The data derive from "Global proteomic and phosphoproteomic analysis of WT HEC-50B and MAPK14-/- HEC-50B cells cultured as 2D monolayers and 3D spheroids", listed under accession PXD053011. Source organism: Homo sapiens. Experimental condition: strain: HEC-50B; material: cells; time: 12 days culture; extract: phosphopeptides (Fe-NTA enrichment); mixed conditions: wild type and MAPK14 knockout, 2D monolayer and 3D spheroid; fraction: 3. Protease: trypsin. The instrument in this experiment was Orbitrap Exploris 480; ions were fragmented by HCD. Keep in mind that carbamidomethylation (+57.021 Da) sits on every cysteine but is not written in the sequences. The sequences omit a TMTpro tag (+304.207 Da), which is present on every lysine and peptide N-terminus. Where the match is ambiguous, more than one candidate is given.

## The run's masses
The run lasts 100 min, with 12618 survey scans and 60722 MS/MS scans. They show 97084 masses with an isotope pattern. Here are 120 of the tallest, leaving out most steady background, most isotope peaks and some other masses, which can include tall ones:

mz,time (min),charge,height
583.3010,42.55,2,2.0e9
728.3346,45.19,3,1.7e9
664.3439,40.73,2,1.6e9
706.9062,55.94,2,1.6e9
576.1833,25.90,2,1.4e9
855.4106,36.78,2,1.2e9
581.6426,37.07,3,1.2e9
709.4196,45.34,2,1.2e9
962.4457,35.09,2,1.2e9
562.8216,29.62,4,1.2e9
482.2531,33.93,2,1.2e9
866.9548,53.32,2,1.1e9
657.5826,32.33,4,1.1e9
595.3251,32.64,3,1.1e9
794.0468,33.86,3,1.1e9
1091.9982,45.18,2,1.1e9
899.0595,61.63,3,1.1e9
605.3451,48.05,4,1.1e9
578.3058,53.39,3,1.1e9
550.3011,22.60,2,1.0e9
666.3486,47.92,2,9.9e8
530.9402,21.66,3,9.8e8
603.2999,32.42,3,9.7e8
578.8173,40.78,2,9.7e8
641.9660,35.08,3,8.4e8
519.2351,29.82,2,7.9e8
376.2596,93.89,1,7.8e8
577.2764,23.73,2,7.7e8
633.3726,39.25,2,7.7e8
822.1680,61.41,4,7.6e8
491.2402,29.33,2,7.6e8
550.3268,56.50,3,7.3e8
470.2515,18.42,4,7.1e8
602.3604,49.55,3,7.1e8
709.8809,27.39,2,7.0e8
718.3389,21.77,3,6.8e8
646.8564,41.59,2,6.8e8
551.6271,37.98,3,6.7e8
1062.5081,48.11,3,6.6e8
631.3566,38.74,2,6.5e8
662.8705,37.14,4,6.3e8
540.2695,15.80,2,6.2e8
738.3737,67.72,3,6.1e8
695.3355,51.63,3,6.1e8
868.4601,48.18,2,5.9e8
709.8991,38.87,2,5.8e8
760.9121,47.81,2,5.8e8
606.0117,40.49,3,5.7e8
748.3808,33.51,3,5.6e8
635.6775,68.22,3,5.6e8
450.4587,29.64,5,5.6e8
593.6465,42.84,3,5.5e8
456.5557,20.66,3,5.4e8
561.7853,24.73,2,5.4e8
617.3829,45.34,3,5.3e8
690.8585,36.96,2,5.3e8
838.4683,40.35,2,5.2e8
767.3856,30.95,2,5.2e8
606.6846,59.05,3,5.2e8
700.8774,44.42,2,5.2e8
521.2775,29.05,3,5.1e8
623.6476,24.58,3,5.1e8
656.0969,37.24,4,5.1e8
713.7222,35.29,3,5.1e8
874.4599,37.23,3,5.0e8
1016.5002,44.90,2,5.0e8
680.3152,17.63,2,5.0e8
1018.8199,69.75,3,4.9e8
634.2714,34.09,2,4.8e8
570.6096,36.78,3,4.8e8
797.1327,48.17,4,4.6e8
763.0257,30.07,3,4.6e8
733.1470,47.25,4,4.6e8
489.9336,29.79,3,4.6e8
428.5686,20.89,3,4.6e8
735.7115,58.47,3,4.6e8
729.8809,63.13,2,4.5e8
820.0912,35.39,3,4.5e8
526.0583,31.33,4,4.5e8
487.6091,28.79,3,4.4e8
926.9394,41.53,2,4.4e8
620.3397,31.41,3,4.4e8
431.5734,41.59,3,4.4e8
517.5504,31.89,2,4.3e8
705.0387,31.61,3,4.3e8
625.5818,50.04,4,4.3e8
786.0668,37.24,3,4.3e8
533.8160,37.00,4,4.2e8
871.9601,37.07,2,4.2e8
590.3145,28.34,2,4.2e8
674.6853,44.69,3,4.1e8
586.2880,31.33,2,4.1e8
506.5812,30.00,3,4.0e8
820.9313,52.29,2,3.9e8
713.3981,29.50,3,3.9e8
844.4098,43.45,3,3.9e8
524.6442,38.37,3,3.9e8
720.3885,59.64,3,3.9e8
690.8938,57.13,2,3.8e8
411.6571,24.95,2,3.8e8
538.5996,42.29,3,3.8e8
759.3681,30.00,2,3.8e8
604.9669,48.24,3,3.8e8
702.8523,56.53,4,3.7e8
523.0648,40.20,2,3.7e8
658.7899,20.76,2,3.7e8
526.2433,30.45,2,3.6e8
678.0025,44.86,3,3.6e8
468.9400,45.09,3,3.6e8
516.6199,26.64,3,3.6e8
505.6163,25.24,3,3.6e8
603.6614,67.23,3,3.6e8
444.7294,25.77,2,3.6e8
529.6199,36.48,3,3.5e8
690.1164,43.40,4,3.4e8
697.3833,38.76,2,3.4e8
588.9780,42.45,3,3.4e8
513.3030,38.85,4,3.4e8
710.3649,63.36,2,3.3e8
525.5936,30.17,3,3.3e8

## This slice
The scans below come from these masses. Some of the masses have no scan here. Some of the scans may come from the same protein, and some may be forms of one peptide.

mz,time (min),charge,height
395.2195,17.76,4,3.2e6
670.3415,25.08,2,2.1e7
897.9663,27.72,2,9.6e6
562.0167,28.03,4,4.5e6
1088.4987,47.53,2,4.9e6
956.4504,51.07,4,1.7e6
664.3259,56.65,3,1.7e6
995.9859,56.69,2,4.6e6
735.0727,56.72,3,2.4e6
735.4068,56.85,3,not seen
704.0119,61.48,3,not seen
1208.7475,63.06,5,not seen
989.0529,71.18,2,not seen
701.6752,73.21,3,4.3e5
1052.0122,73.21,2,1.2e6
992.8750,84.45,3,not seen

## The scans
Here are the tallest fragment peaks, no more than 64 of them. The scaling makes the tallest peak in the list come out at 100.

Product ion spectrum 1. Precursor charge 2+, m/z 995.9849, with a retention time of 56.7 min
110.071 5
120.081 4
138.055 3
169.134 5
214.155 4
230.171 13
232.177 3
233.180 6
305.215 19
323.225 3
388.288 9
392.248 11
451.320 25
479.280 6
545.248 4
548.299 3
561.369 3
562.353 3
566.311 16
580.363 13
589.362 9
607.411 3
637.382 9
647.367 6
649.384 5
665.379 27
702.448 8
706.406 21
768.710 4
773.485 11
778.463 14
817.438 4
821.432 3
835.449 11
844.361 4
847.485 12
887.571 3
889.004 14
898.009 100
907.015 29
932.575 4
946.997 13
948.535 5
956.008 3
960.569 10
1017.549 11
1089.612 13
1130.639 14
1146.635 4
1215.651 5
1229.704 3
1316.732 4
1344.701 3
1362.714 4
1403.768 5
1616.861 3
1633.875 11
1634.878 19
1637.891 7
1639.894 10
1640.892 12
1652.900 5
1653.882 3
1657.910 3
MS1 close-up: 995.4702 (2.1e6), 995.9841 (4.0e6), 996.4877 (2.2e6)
Putative peptide: SSSVLS[Phospho]LEGS[Phospho]EK
Confidence: 99%
Protein: Pleckstrin homology domain-containing family G member 3 (PLEKHG3, A1L390)
Fragment ions: 305.22: whole tag | 392.25: b1 | 451.32: y1 | 479.28: b2 | 548.30: b3-H2O | 562.35: y2-H2O | 566.31: b3 | 580.36: y2 | 637.38: a4 | 647.37: b4-H2O | 649.38: y3-H3PO4 | 665.38: b4 | 706.41: y4-H3PO4 | 778.46: b5 | 835.45: y5-H3PO4 | 847.49: b6-H3PO4 | 947.00: prec-H3PO4 2+ | 948.54: y6-H3PO4 | 960.57: b7-H3PO4 | 1089.61: b8-H3PO4 | 1146.64: b9-H3PO4

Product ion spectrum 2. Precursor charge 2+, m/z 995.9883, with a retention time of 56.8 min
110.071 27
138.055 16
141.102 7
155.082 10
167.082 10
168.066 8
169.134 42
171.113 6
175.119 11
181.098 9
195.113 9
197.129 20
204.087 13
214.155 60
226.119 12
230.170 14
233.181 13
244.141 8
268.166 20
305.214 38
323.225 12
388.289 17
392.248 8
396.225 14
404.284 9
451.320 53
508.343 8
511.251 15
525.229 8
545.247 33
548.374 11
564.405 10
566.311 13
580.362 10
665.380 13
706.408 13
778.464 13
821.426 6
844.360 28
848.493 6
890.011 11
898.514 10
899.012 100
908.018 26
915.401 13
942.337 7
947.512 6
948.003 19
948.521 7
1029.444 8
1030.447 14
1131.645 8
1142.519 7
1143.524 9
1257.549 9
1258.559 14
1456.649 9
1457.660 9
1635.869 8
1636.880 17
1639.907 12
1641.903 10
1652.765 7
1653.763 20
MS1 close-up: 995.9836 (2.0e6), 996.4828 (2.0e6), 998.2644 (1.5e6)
The same precursor as scan 1 and at about the same time. Shared peaks include scan 1's b1, b3, b4, b5, y1 and y2.
Putative peptide: SSSVLS[Phospho]LEGS[Phospho]EK
Confidence: 90%
Protein: Pleckstrin homology domain-containing family G member 3 (PLEKHG3, A1L390)
Fragment ions: 305.21: whole tag | 392.25: b1 | 451.32: y1 | 566.31: b3 | 580.36: y2 | 665.38: b4 | 706.41: y4-H3PO4 | 778.46: b5

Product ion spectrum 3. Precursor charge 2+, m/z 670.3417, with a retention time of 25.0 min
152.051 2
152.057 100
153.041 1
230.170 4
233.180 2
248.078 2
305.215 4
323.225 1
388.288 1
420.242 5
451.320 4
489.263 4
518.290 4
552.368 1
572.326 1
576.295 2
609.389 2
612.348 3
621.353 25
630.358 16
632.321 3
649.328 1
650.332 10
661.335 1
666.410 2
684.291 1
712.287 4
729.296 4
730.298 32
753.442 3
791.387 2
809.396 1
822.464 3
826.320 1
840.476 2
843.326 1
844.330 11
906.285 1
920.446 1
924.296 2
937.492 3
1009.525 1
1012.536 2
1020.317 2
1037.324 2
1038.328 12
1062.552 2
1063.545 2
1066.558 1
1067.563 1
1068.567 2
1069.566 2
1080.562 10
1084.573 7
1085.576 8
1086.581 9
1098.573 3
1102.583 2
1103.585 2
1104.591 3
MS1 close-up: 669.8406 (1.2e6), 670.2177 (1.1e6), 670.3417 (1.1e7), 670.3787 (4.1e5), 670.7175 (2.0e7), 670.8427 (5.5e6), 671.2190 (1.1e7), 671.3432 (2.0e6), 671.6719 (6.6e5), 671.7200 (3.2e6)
Putative peptide: DS[Phospho]SGGTK
Confidence: 90%
Protein: 5'-AMP-activated protein kinase subunit beta-1 (PRKAB1, Q9Y478)
Fragment ions: 305.22: whole tag | 420.24: b1 | 451.32: y1 | 489.26: b2-H3PO4 | 552.37: y2 | 576.30: b3-H3PO4 | 609.39: y3 | 621.35: prec-H3PO4 2+ | 661.34: prec-H2O 2+ | 666.41: y4 | 753.44: y5 | 791.39: b6-H3PO4 | 822.46: y6-H3PO4 | 920.45: y6

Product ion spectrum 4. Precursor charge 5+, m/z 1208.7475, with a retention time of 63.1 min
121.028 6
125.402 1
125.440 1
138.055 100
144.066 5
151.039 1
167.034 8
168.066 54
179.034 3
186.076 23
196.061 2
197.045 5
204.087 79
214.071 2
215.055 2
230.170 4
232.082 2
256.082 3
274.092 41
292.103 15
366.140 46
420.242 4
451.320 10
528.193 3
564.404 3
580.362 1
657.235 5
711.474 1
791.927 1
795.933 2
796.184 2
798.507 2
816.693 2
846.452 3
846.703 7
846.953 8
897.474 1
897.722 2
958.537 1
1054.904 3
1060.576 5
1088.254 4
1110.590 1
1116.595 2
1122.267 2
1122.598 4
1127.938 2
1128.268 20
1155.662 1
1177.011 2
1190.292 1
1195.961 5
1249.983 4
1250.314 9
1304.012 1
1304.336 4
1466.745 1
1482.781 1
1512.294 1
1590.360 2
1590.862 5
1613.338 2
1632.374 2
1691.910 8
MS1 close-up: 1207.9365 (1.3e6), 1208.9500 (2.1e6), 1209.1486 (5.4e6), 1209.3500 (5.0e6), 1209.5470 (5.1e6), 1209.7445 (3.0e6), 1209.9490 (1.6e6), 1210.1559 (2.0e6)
Putative peptide: not identified

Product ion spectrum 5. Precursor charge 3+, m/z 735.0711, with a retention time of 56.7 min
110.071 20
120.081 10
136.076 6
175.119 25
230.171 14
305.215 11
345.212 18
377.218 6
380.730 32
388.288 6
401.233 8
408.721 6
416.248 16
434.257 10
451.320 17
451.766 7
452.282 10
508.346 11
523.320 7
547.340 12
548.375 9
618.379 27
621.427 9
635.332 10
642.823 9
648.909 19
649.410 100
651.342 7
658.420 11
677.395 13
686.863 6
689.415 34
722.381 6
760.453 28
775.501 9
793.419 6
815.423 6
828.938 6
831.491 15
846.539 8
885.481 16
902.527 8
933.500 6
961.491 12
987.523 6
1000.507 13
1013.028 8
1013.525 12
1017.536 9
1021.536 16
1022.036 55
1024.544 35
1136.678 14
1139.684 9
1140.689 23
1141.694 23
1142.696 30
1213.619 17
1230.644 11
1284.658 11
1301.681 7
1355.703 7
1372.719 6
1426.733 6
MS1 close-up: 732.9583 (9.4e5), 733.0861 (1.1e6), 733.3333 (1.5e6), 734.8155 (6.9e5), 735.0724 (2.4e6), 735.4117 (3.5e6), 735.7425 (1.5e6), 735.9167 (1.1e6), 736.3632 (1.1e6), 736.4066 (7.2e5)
Putative peptide: ELAAAAAAGGVSEEELVRR
Confidence: 99%
Protein: Tumor necrosis factor alpha-induced protein 2 (TNFAIP2, Q03169)
Fragment ions: 175.12: y1 | 305.22: whole tag | 401.23: y6 2+ | 434.26: b1 | 547.34: b2 | 618.38: b3 | 651.34: y12 2+ | 686.86: y13 2+ | 689.42: b4 | 722.38: y14 2+ | 760.45: b5 | 793.42: y16 2+ | 828.94: y17 2+ | 831.49: b6 | 885.48: y18 2+ | 902.53: b7 | 1000.51: y8-NH3 | 1017.54: y8 | 1213.62: y11-NH3 | 1230.64: y11 | 1284.66: y12-NH3 | 1301.68: y12 | 1355.70: y13-NH3 | 1372.72: y13 | 1426.73: y14-NH3

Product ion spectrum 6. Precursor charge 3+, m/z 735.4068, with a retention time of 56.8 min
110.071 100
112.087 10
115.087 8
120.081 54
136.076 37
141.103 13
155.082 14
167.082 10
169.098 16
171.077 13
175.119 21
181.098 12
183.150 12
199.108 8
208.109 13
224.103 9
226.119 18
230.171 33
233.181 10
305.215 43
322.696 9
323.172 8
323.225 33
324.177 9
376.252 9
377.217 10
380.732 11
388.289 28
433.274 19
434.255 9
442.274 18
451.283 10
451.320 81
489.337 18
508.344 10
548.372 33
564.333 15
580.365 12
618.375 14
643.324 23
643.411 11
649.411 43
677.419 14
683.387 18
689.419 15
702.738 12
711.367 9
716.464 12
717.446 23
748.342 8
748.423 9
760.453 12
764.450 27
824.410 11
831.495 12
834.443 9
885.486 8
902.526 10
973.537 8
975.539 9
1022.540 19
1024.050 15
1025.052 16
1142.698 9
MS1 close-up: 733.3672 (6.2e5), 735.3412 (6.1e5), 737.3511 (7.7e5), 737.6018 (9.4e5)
Putative peptide: ELAAAAAAGGVSEEELVRR via the M+1 peak
Confidence: 85%
Protein: Tumor necrosis factor alpha-induced protein 2 (TNFAIP2, Q03169)
Fragment ions: 112.09: immonium R-NH3 | 175.12: y1 | 305.22: whole tag | 434.26: b1 | 618.38: b3 | 689.42: b4 | 760.45: b5 | 831.50: b6 | 885.49: y18 2+ | 902.53: b7

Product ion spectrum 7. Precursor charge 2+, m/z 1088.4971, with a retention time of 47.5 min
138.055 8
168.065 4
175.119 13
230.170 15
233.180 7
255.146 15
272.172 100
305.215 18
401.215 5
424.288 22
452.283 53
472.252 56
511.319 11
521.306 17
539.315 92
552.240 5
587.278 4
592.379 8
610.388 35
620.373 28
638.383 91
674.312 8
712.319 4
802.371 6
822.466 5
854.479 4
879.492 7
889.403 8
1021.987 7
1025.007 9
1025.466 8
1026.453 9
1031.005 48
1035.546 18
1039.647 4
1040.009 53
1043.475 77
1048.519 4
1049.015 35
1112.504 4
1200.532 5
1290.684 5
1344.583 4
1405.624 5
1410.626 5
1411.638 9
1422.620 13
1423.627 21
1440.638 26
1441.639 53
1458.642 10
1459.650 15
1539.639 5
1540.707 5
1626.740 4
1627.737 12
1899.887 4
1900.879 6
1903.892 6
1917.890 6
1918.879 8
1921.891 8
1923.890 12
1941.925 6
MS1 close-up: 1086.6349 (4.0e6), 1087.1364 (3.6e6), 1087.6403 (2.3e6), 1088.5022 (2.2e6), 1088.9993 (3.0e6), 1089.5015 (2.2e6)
Putative peptide: FSVPSGSS[Phospho]PGSQSDAEPR
Confidence: 80%
Not ruled out: FSVPSGS[Phospho]SPGSQSDAEPR (confidence 15%)
The peaks do not settle the modification site.
Protein: Centrosomal protein of 192 kDa (CEP192, Q8TEP8)
Fragment ions (best match): 175.12: y1 | 255.15: y2-NH3 | 272.17: y2 | 305.22: whole tag | 401.22: y3 | 424.29: a1 | 452.28: b1 | 472.25: y4 | 511.32: a2 | 521.31: b2-H2O | 539.32: b2 | 587.28: y5 | 610.39: a3 | 620.37: b3-H2O | 638.38: b3 | 674.31: y6 | 802.37: y7 | 822.47: b5 | 879.49: b6 | 889.40: y8 | 1025.47: y10-H2O | 1026.45: y10-NH3 | 1035.55: b8-H3PO4 | 1043.48: y10 | 1112.50: y11-H3PO4 | 1440.64: y15-H3PO4 | 1626.74: y17-H3PO4 | 1903.89: b17-H3PO4

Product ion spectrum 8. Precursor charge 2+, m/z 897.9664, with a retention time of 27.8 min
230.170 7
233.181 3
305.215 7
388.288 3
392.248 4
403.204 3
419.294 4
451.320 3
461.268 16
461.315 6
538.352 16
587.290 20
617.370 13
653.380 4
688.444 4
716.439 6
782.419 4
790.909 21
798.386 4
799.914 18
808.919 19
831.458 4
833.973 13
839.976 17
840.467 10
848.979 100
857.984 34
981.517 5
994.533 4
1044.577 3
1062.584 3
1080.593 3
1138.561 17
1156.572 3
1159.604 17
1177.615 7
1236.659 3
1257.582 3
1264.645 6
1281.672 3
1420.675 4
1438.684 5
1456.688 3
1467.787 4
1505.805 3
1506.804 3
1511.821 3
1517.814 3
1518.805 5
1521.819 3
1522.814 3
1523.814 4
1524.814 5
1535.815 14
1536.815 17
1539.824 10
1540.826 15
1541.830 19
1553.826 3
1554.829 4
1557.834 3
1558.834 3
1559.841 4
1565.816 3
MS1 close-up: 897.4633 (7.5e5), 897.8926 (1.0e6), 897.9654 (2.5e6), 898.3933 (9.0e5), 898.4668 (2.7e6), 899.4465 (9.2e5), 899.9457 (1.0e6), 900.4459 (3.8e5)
Putative peptide: RSS[Phospho]VAQEDSK
Confidence: 65%
Not ruled out: RS[Phospho]SVAQEDSK (confidence 35%)
The peaks do not settle the modification site.
Protein: Pleckstrin homology domain-containing family G member 3 (PLEKHG3, A1L390)
Fragment ions (best match): 305.22: whole tag | 451.32: y1 | 461.32: b1 | 538.35: y2 | 617.37: b3-H3PO4 | 653.38: y3 | 716.44: b4-H3PO4 | 782.42: y4 | 848.98: prec-H3PO4 2+ | 981.52: y6 | 1044.58: b7-H3PO4 | 1062.58: y7-H2O | 1080.59: y7 | 1159.60: b8-H3PO4 | 1257.58: b8

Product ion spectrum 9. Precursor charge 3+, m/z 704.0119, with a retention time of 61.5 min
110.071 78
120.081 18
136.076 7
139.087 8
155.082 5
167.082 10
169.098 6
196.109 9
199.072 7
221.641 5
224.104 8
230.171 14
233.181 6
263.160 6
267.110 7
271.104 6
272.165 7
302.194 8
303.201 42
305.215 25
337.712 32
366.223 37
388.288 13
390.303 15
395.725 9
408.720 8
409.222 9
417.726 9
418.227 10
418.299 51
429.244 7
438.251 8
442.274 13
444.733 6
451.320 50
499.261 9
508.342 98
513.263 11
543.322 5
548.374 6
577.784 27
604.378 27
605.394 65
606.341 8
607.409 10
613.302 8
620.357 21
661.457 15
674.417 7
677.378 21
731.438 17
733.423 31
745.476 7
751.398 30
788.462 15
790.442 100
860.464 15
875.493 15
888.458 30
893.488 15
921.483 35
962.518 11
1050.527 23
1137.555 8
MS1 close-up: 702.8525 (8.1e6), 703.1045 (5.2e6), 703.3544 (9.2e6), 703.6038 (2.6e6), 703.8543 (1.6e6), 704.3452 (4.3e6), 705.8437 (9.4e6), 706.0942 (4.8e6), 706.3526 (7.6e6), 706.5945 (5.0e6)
Putative peptide: IWEGMESSGGS[Phospho]PGK
Confidence: 99%
Protein: Pleckstrin homology domain-containing family G member 3 (PLEKHG3, A1L390)
Fragment ions: 155.08: int(PG) | 303.20: y3 2+ | 305.22: whole tag | 337.71: y4-H3PO4 2+ | 366.22: y5-H3PO4 2+ | 390.30: a1 | 418.30: b1 | 438.25: y7-H3PO4 2+ | 451.32: y1 | 508.34: y2 | 604.38: b2 | 605.39: y3 | 674.42: y4-H3PO4 | 731.44: y5-H3PO4 | 733.42: b3 | 788.46: y6-H3PO4 | 790.44: b4 | 875.49: y7-H3PO4 | 893.49: a5 | 921.48: b5 | 962.52: y8-H3PO4 | 1050.53: b6 | 1137.56: b7

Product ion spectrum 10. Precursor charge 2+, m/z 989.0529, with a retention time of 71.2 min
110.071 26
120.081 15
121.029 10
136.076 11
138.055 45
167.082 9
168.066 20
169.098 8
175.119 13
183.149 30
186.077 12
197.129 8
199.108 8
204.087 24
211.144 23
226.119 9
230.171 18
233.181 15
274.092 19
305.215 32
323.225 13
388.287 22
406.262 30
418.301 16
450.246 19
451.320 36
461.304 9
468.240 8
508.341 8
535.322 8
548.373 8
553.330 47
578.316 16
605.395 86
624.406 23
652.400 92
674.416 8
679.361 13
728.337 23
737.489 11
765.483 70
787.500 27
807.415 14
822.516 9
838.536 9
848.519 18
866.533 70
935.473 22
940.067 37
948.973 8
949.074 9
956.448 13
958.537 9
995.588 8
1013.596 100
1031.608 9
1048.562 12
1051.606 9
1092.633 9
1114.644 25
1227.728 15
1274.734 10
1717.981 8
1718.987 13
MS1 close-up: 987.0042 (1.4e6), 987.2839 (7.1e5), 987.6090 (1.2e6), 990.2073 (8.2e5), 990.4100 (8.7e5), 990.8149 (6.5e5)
Putative peptide: TFVLTPELS[Phospho]PGK
Confidence: 99%
Protein: Mdm2-binding protein (MTBP, Q96DY7)
Fragment ions: 120.08: immonium F | 199.11: int(TP) | 305.22: whole tag | 406.26: b1 | 451.32: y1 | 508.34: y2 | 535.32: b2-H2O | 553.33: b2 | 605.40: y3 | 624.41: a3 | 652.40: b3 | 674.42: y4-H3PO4 | 737.49: a4 | 765.48: b4 | 787.50: y5-H3PO4 | 838.54: a5 | 848.52: b5-H2O | 866.53: b5 | 940.07: prec-H3PO4 2+ | 1013.60: y7-H3PO4 | 1092.63: b7 | 1114.64: y8-H3PO4 | 1227.73: y9-H3PO4 | 1274.73: b9-H3PO4

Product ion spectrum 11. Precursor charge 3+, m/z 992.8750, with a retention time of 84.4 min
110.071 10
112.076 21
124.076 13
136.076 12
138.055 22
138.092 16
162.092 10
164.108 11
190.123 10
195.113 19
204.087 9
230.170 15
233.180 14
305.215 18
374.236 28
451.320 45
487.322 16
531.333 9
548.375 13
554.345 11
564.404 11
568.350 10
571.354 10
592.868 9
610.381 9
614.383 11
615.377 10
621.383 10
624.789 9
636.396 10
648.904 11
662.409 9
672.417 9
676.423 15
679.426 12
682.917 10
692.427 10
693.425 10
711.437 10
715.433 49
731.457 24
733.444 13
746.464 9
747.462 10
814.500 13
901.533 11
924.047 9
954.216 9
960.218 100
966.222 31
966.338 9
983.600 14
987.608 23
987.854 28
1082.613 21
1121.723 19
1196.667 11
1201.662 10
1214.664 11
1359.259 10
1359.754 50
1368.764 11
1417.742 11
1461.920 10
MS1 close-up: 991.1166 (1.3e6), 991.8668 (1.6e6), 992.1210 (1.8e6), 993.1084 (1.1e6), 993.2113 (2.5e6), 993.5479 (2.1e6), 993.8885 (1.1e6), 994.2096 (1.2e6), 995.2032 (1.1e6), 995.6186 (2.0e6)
Putative peptide: S[Phospho]ILDVSMGAQEPSRPLFSLIK
Confidence: 90%
Protein: Tumor necrosis factor alpha-induced protein 2 (TNFAIP2, Q03169)
Fragment ions: 305.22: whole tag | 451.32: y1 | 487.32: b2-H3PO4 | 564.40: y2 | 715.43: b4-H3PO4 | 731.46: y10 2+ | 814.50: b5-H3PO4 | 901.53: b6-H3PO4 | 924.05: y14 2+ | 960.22: prec-H3PO4 3+ | 1082.61: y17 2+ | 1121.72: y7 | 1196.67: y19 2+ | 1214.66: b20-H3PO4 2+ | 1417.74: b11-H3PO4 | 1461.92: y10

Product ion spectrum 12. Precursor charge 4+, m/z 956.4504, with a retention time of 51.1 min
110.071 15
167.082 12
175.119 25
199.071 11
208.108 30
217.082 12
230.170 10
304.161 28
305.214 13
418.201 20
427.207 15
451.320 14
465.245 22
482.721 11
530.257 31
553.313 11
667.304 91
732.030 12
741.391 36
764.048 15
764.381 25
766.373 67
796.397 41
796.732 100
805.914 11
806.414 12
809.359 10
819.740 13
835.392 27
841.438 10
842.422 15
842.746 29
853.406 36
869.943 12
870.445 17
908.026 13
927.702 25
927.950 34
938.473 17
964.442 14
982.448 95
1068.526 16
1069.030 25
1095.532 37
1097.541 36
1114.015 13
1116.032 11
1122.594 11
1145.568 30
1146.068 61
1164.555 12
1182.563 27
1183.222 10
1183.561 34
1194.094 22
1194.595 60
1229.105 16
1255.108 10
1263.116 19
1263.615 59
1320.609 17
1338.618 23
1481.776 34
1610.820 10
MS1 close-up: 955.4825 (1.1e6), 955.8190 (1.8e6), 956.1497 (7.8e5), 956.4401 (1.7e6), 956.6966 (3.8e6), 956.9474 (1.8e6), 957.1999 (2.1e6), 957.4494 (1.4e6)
Putative peptide: CSDVSELSSS[Phospho]PPGPYHQEPYVCKPEER
Confidence: 85%
Not ruled out: CSDVSELSS[Phospho]SPPGPYHQEPYVCKPEER (confidence 10%)
The peaks do not settle the modification site.
Protein: 5'-AMP-activated protein kinase subunit beta-1 (PRKAB1, Q9Y478)
Fragment ions (best match): 110.07: immonium H | 175.12: y1 | 199.07: int(SE-H2O) | 217.08: int(SE) | 304.16: y2 | 305.21: whole tag | 465.25: b1 | 530.26: y4 | 667.30: b3 | 741.39: y9 2+ | 764.05: y16 3+ | 764.38: y16 3+ 13C | 766.37: b4 | 796.40: y17 3+ | 796.73: y17 3+ 13C | 805.91: y10 2+ | 806.41: y10 2+ 13C | 835.39: b5-H2O | 853.41: b5 | 869.94: y11 2+ | 870.45: y11 2+ 13C | 938.47: y12 2+ | 964.44: b6-H2O | 982.45: b6 | 1068.53: y14 2+ | 1069.03: y14 2+ 13C | 1095.53: b7 | 1122.59: y6 | 1145.57: y16 2+ | 1146.07: y16 2+ 13C | 1164.56: b8-H2O | 1182.56: b8 | 1183.56: b8 13C | 1194.09: y17 2+ | 1194.60: y17 2+ 13C | 1338.62: b10-H3PO4 | 1481.78: y9 | 1610.82: y10

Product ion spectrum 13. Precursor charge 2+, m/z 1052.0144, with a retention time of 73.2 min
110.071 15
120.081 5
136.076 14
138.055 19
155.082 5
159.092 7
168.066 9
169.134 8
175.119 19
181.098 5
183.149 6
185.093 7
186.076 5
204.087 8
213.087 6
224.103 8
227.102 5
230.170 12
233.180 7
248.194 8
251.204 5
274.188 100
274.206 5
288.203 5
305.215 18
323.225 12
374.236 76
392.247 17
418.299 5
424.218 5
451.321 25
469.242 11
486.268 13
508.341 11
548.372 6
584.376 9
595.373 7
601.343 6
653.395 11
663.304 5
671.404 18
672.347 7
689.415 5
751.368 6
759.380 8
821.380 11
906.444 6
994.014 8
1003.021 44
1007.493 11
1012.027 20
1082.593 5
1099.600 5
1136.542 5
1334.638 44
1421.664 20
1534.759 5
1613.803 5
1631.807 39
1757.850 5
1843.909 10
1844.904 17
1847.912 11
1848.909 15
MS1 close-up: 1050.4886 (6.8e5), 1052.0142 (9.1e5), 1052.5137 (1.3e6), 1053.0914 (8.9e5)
Putative peptide: S[Phospho]PLSPTETFSWPDVR
Confidence: 99%
Protein: Pleckstrin homology domain-containing family G member 3 (PLEKHG3, A1L390)
Fragment ions: 120.08: immonium F | 159.09: immonium W | 175.12: y1 | 185.09: int(SP) | 213.09: int(PD) | 274.19: y2 | 305.22: whole tag | 469.24: y4-NH3 | 486.27: y4 | 584.38: b3-H3PO4 | 671.40: b4-H3PO4 | 672.35: y5 | 751.37: b4-H2O | 759.38: y6 | 906.44: y7 | 1003.02: prec-H3PO4 2+ | 1007.49: y8 | 1099.60: b8-H3PO4 | 1136.54: y9 | 1334.64: y11 | 1421.66: y12 | 1534.76: y13 | 1613.80: y14-H2O | 1631.81: y14

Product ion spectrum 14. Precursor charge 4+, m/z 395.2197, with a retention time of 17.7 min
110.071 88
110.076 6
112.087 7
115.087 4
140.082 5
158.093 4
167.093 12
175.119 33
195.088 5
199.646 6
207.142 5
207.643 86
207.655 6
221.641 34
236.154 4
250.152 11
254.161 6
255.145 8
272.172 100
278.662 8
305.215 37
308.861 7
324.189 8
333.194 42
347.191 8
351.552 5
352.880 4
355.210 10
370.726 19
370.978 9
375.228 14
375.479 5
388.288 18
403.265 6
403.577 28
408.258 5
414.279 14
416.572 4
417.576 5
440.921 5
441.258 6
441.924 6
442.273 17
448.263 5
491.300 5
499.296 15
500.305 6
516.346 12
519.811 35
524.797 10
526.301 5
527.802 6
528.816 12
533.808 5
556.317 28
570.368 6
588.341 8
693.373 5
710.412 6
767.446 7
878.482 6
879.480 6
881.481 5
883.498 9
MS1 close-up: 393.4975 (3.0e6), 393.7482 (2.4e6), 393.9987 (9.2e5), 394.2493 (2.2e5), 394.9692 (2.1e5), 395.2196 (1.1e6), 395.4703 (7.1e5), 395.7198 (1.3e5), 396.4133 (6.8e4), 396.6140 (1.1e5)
Putative peptide: HGGHKT[Phospho]PR
Confidence: 99%
Protein: 5'-AMP-activated protein kinase subunit beta-1 (PRKAB1, Q9Y478)
Fragment ions: 110.07: immonium H | 112.09: immonium R-NH3 | 158.09: y1-NH3 | 167.09: int(GH-CO) | 175.12: y1 | 195.09: int(GH) | 221.64: b1 2+ | 250.15: b2 2+ | 254.16: y2-H2O | 255.15: y2-NH3 | 272.17: y2 | 278.66: b3 2+ | 305.22: whole tag | 347.19: b4 2+ | 355.21: y3-H3PO4 | 370.73: prec-H3PO4 4+ | 370.98: prec-H3PO4 4+ 13C | 414.28: a1 | 442.27: b1 | 491.30: y6-H3PO4 2+ | 499.30: b2 | 519.81: y7-H3PO4 2+ | 556.32: b3 | 570.37: int(HK) | 693.37: b4

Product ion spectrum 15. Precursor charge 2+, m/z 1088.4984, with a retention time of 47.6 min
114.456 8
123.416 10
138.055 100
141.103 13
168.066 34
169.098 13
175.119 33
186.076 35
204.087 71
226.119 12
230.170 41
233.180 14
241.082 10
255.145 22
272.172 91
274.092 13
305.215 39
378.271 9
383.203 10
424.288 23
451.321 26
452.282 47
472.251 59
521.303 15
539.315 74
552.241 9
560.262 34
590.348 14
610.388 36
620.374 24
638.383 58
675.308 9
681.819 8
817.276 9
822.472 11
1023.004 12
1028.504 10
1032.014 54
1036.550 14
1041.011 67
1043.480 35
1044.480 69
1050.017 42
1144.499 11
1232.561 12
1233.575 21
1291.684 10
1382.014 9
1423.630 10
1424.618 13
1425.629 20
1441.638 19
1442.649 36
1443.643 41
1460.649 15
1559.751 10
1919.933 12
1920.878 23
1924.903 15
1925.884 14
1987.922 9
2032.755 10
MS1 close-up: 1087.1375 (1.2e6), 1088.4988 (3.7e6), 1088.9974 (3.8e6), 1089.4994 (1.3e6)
Putative peptide: FSVPSGSS[Phospho]PGSQSDAEPR
Confidence: 65%
Not ruled out: FSVPSGS[Phospho]SPGSQSDAEPR (confidence 20%); FSVPS[Phospho]GSSPGSQSDAEPR (confidence 5%)
The peaks do not settle the modification site.
Protein: Centrosomal protein of 192 kDa (CEP192, Q8TEP8)
Fragment ions (best match): 175.12: y1 | 255.15: y2-NH3 | 272.17: y2 | 305.22: whole tag | 383.20: y3-H2O | 424.29: a1 | 452.28: b1 | 472.25: y4 | 521.30: b2-H2O | 539.32: b2 | 610.39: a3 | 620.37: b3-H2O | 638.38: b3 | 822.47: b5 | 1043.48: y10

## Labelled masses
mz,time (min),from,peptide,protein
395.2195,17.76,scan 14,HGGHKT[Phospho]PR,PRKAB1
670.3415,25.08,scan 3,DS[Phospho]SGGTK,PRKAB1
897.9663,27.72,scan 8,RSS[Phospho]VAQEDSK (site uncertain),PLEKHG3
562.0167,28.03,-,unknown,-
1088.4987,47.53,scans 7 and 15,FSVPSGSS[Phospho]PGSQSDAEPR (site uncertain),CEP192
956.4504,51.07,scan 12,CSDVSELSSS[Phospho]PPGPYHQEPYVCKPEER (site uncertain),PRKAB1
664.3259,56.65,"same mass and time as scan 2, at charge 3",SSSVLS[Phospho]LEGS[Phospho]EK,PLEKHG3
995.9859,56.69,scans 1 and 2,SSSVLS[Phospho]LEGS[Phospho]EK,PLEKHG3
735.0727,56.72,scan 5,ELAAAAAAGGVSEEELVRR,TNFAIP2
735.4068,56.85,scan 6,ELAAAAAAGGVSEEELVRR via the M+1 peak,TNFAIP2
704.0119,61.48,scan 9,IWEGMESSGGS[Phospho]PGK,PLEKHG3
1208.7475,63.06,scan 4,unknown,-
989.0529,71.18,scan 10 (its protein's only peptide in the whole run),TFVLTPELS[Phospho]PGK,MTBP (rests on one peptide)
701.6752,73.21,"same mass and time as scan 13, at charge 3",S[Phospho]PLSPTETFSWPDVR,PLEKHG3
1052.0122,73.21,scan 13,S[Phospho]PLSPTETFSWPDVR,PLEKHG3
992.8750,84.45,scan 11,S[Phospho]ILDVSMGAQEPSRPLFSLIK,TNFAIP2

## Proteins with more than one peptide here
- Scans 1, 2, 8, 9 and 13: 4 peptides of Pleckstrin homology domain-containing family G member 3 (PLEKHG3, A1L390). These scans cover residues 616-625, 638-649, 817-830 and 1037-1051 of its 1219 residues.
- Scans 3, 12 and 14: 3 peptides of 5'-AMP-activated protein kinase subunit beta-1 (PRKAB1, Q9Y478). These scans cover residues 14-21, 23-29 and 173-199 of its 270 residues.
- Scans 5, 6 and 11: 2 peptides of Tumor necrosis factor alpha-induced protein 2 (TNFAIP2, Q03169). These scans cover residues 103-121 and 632-652 of its 654 residues.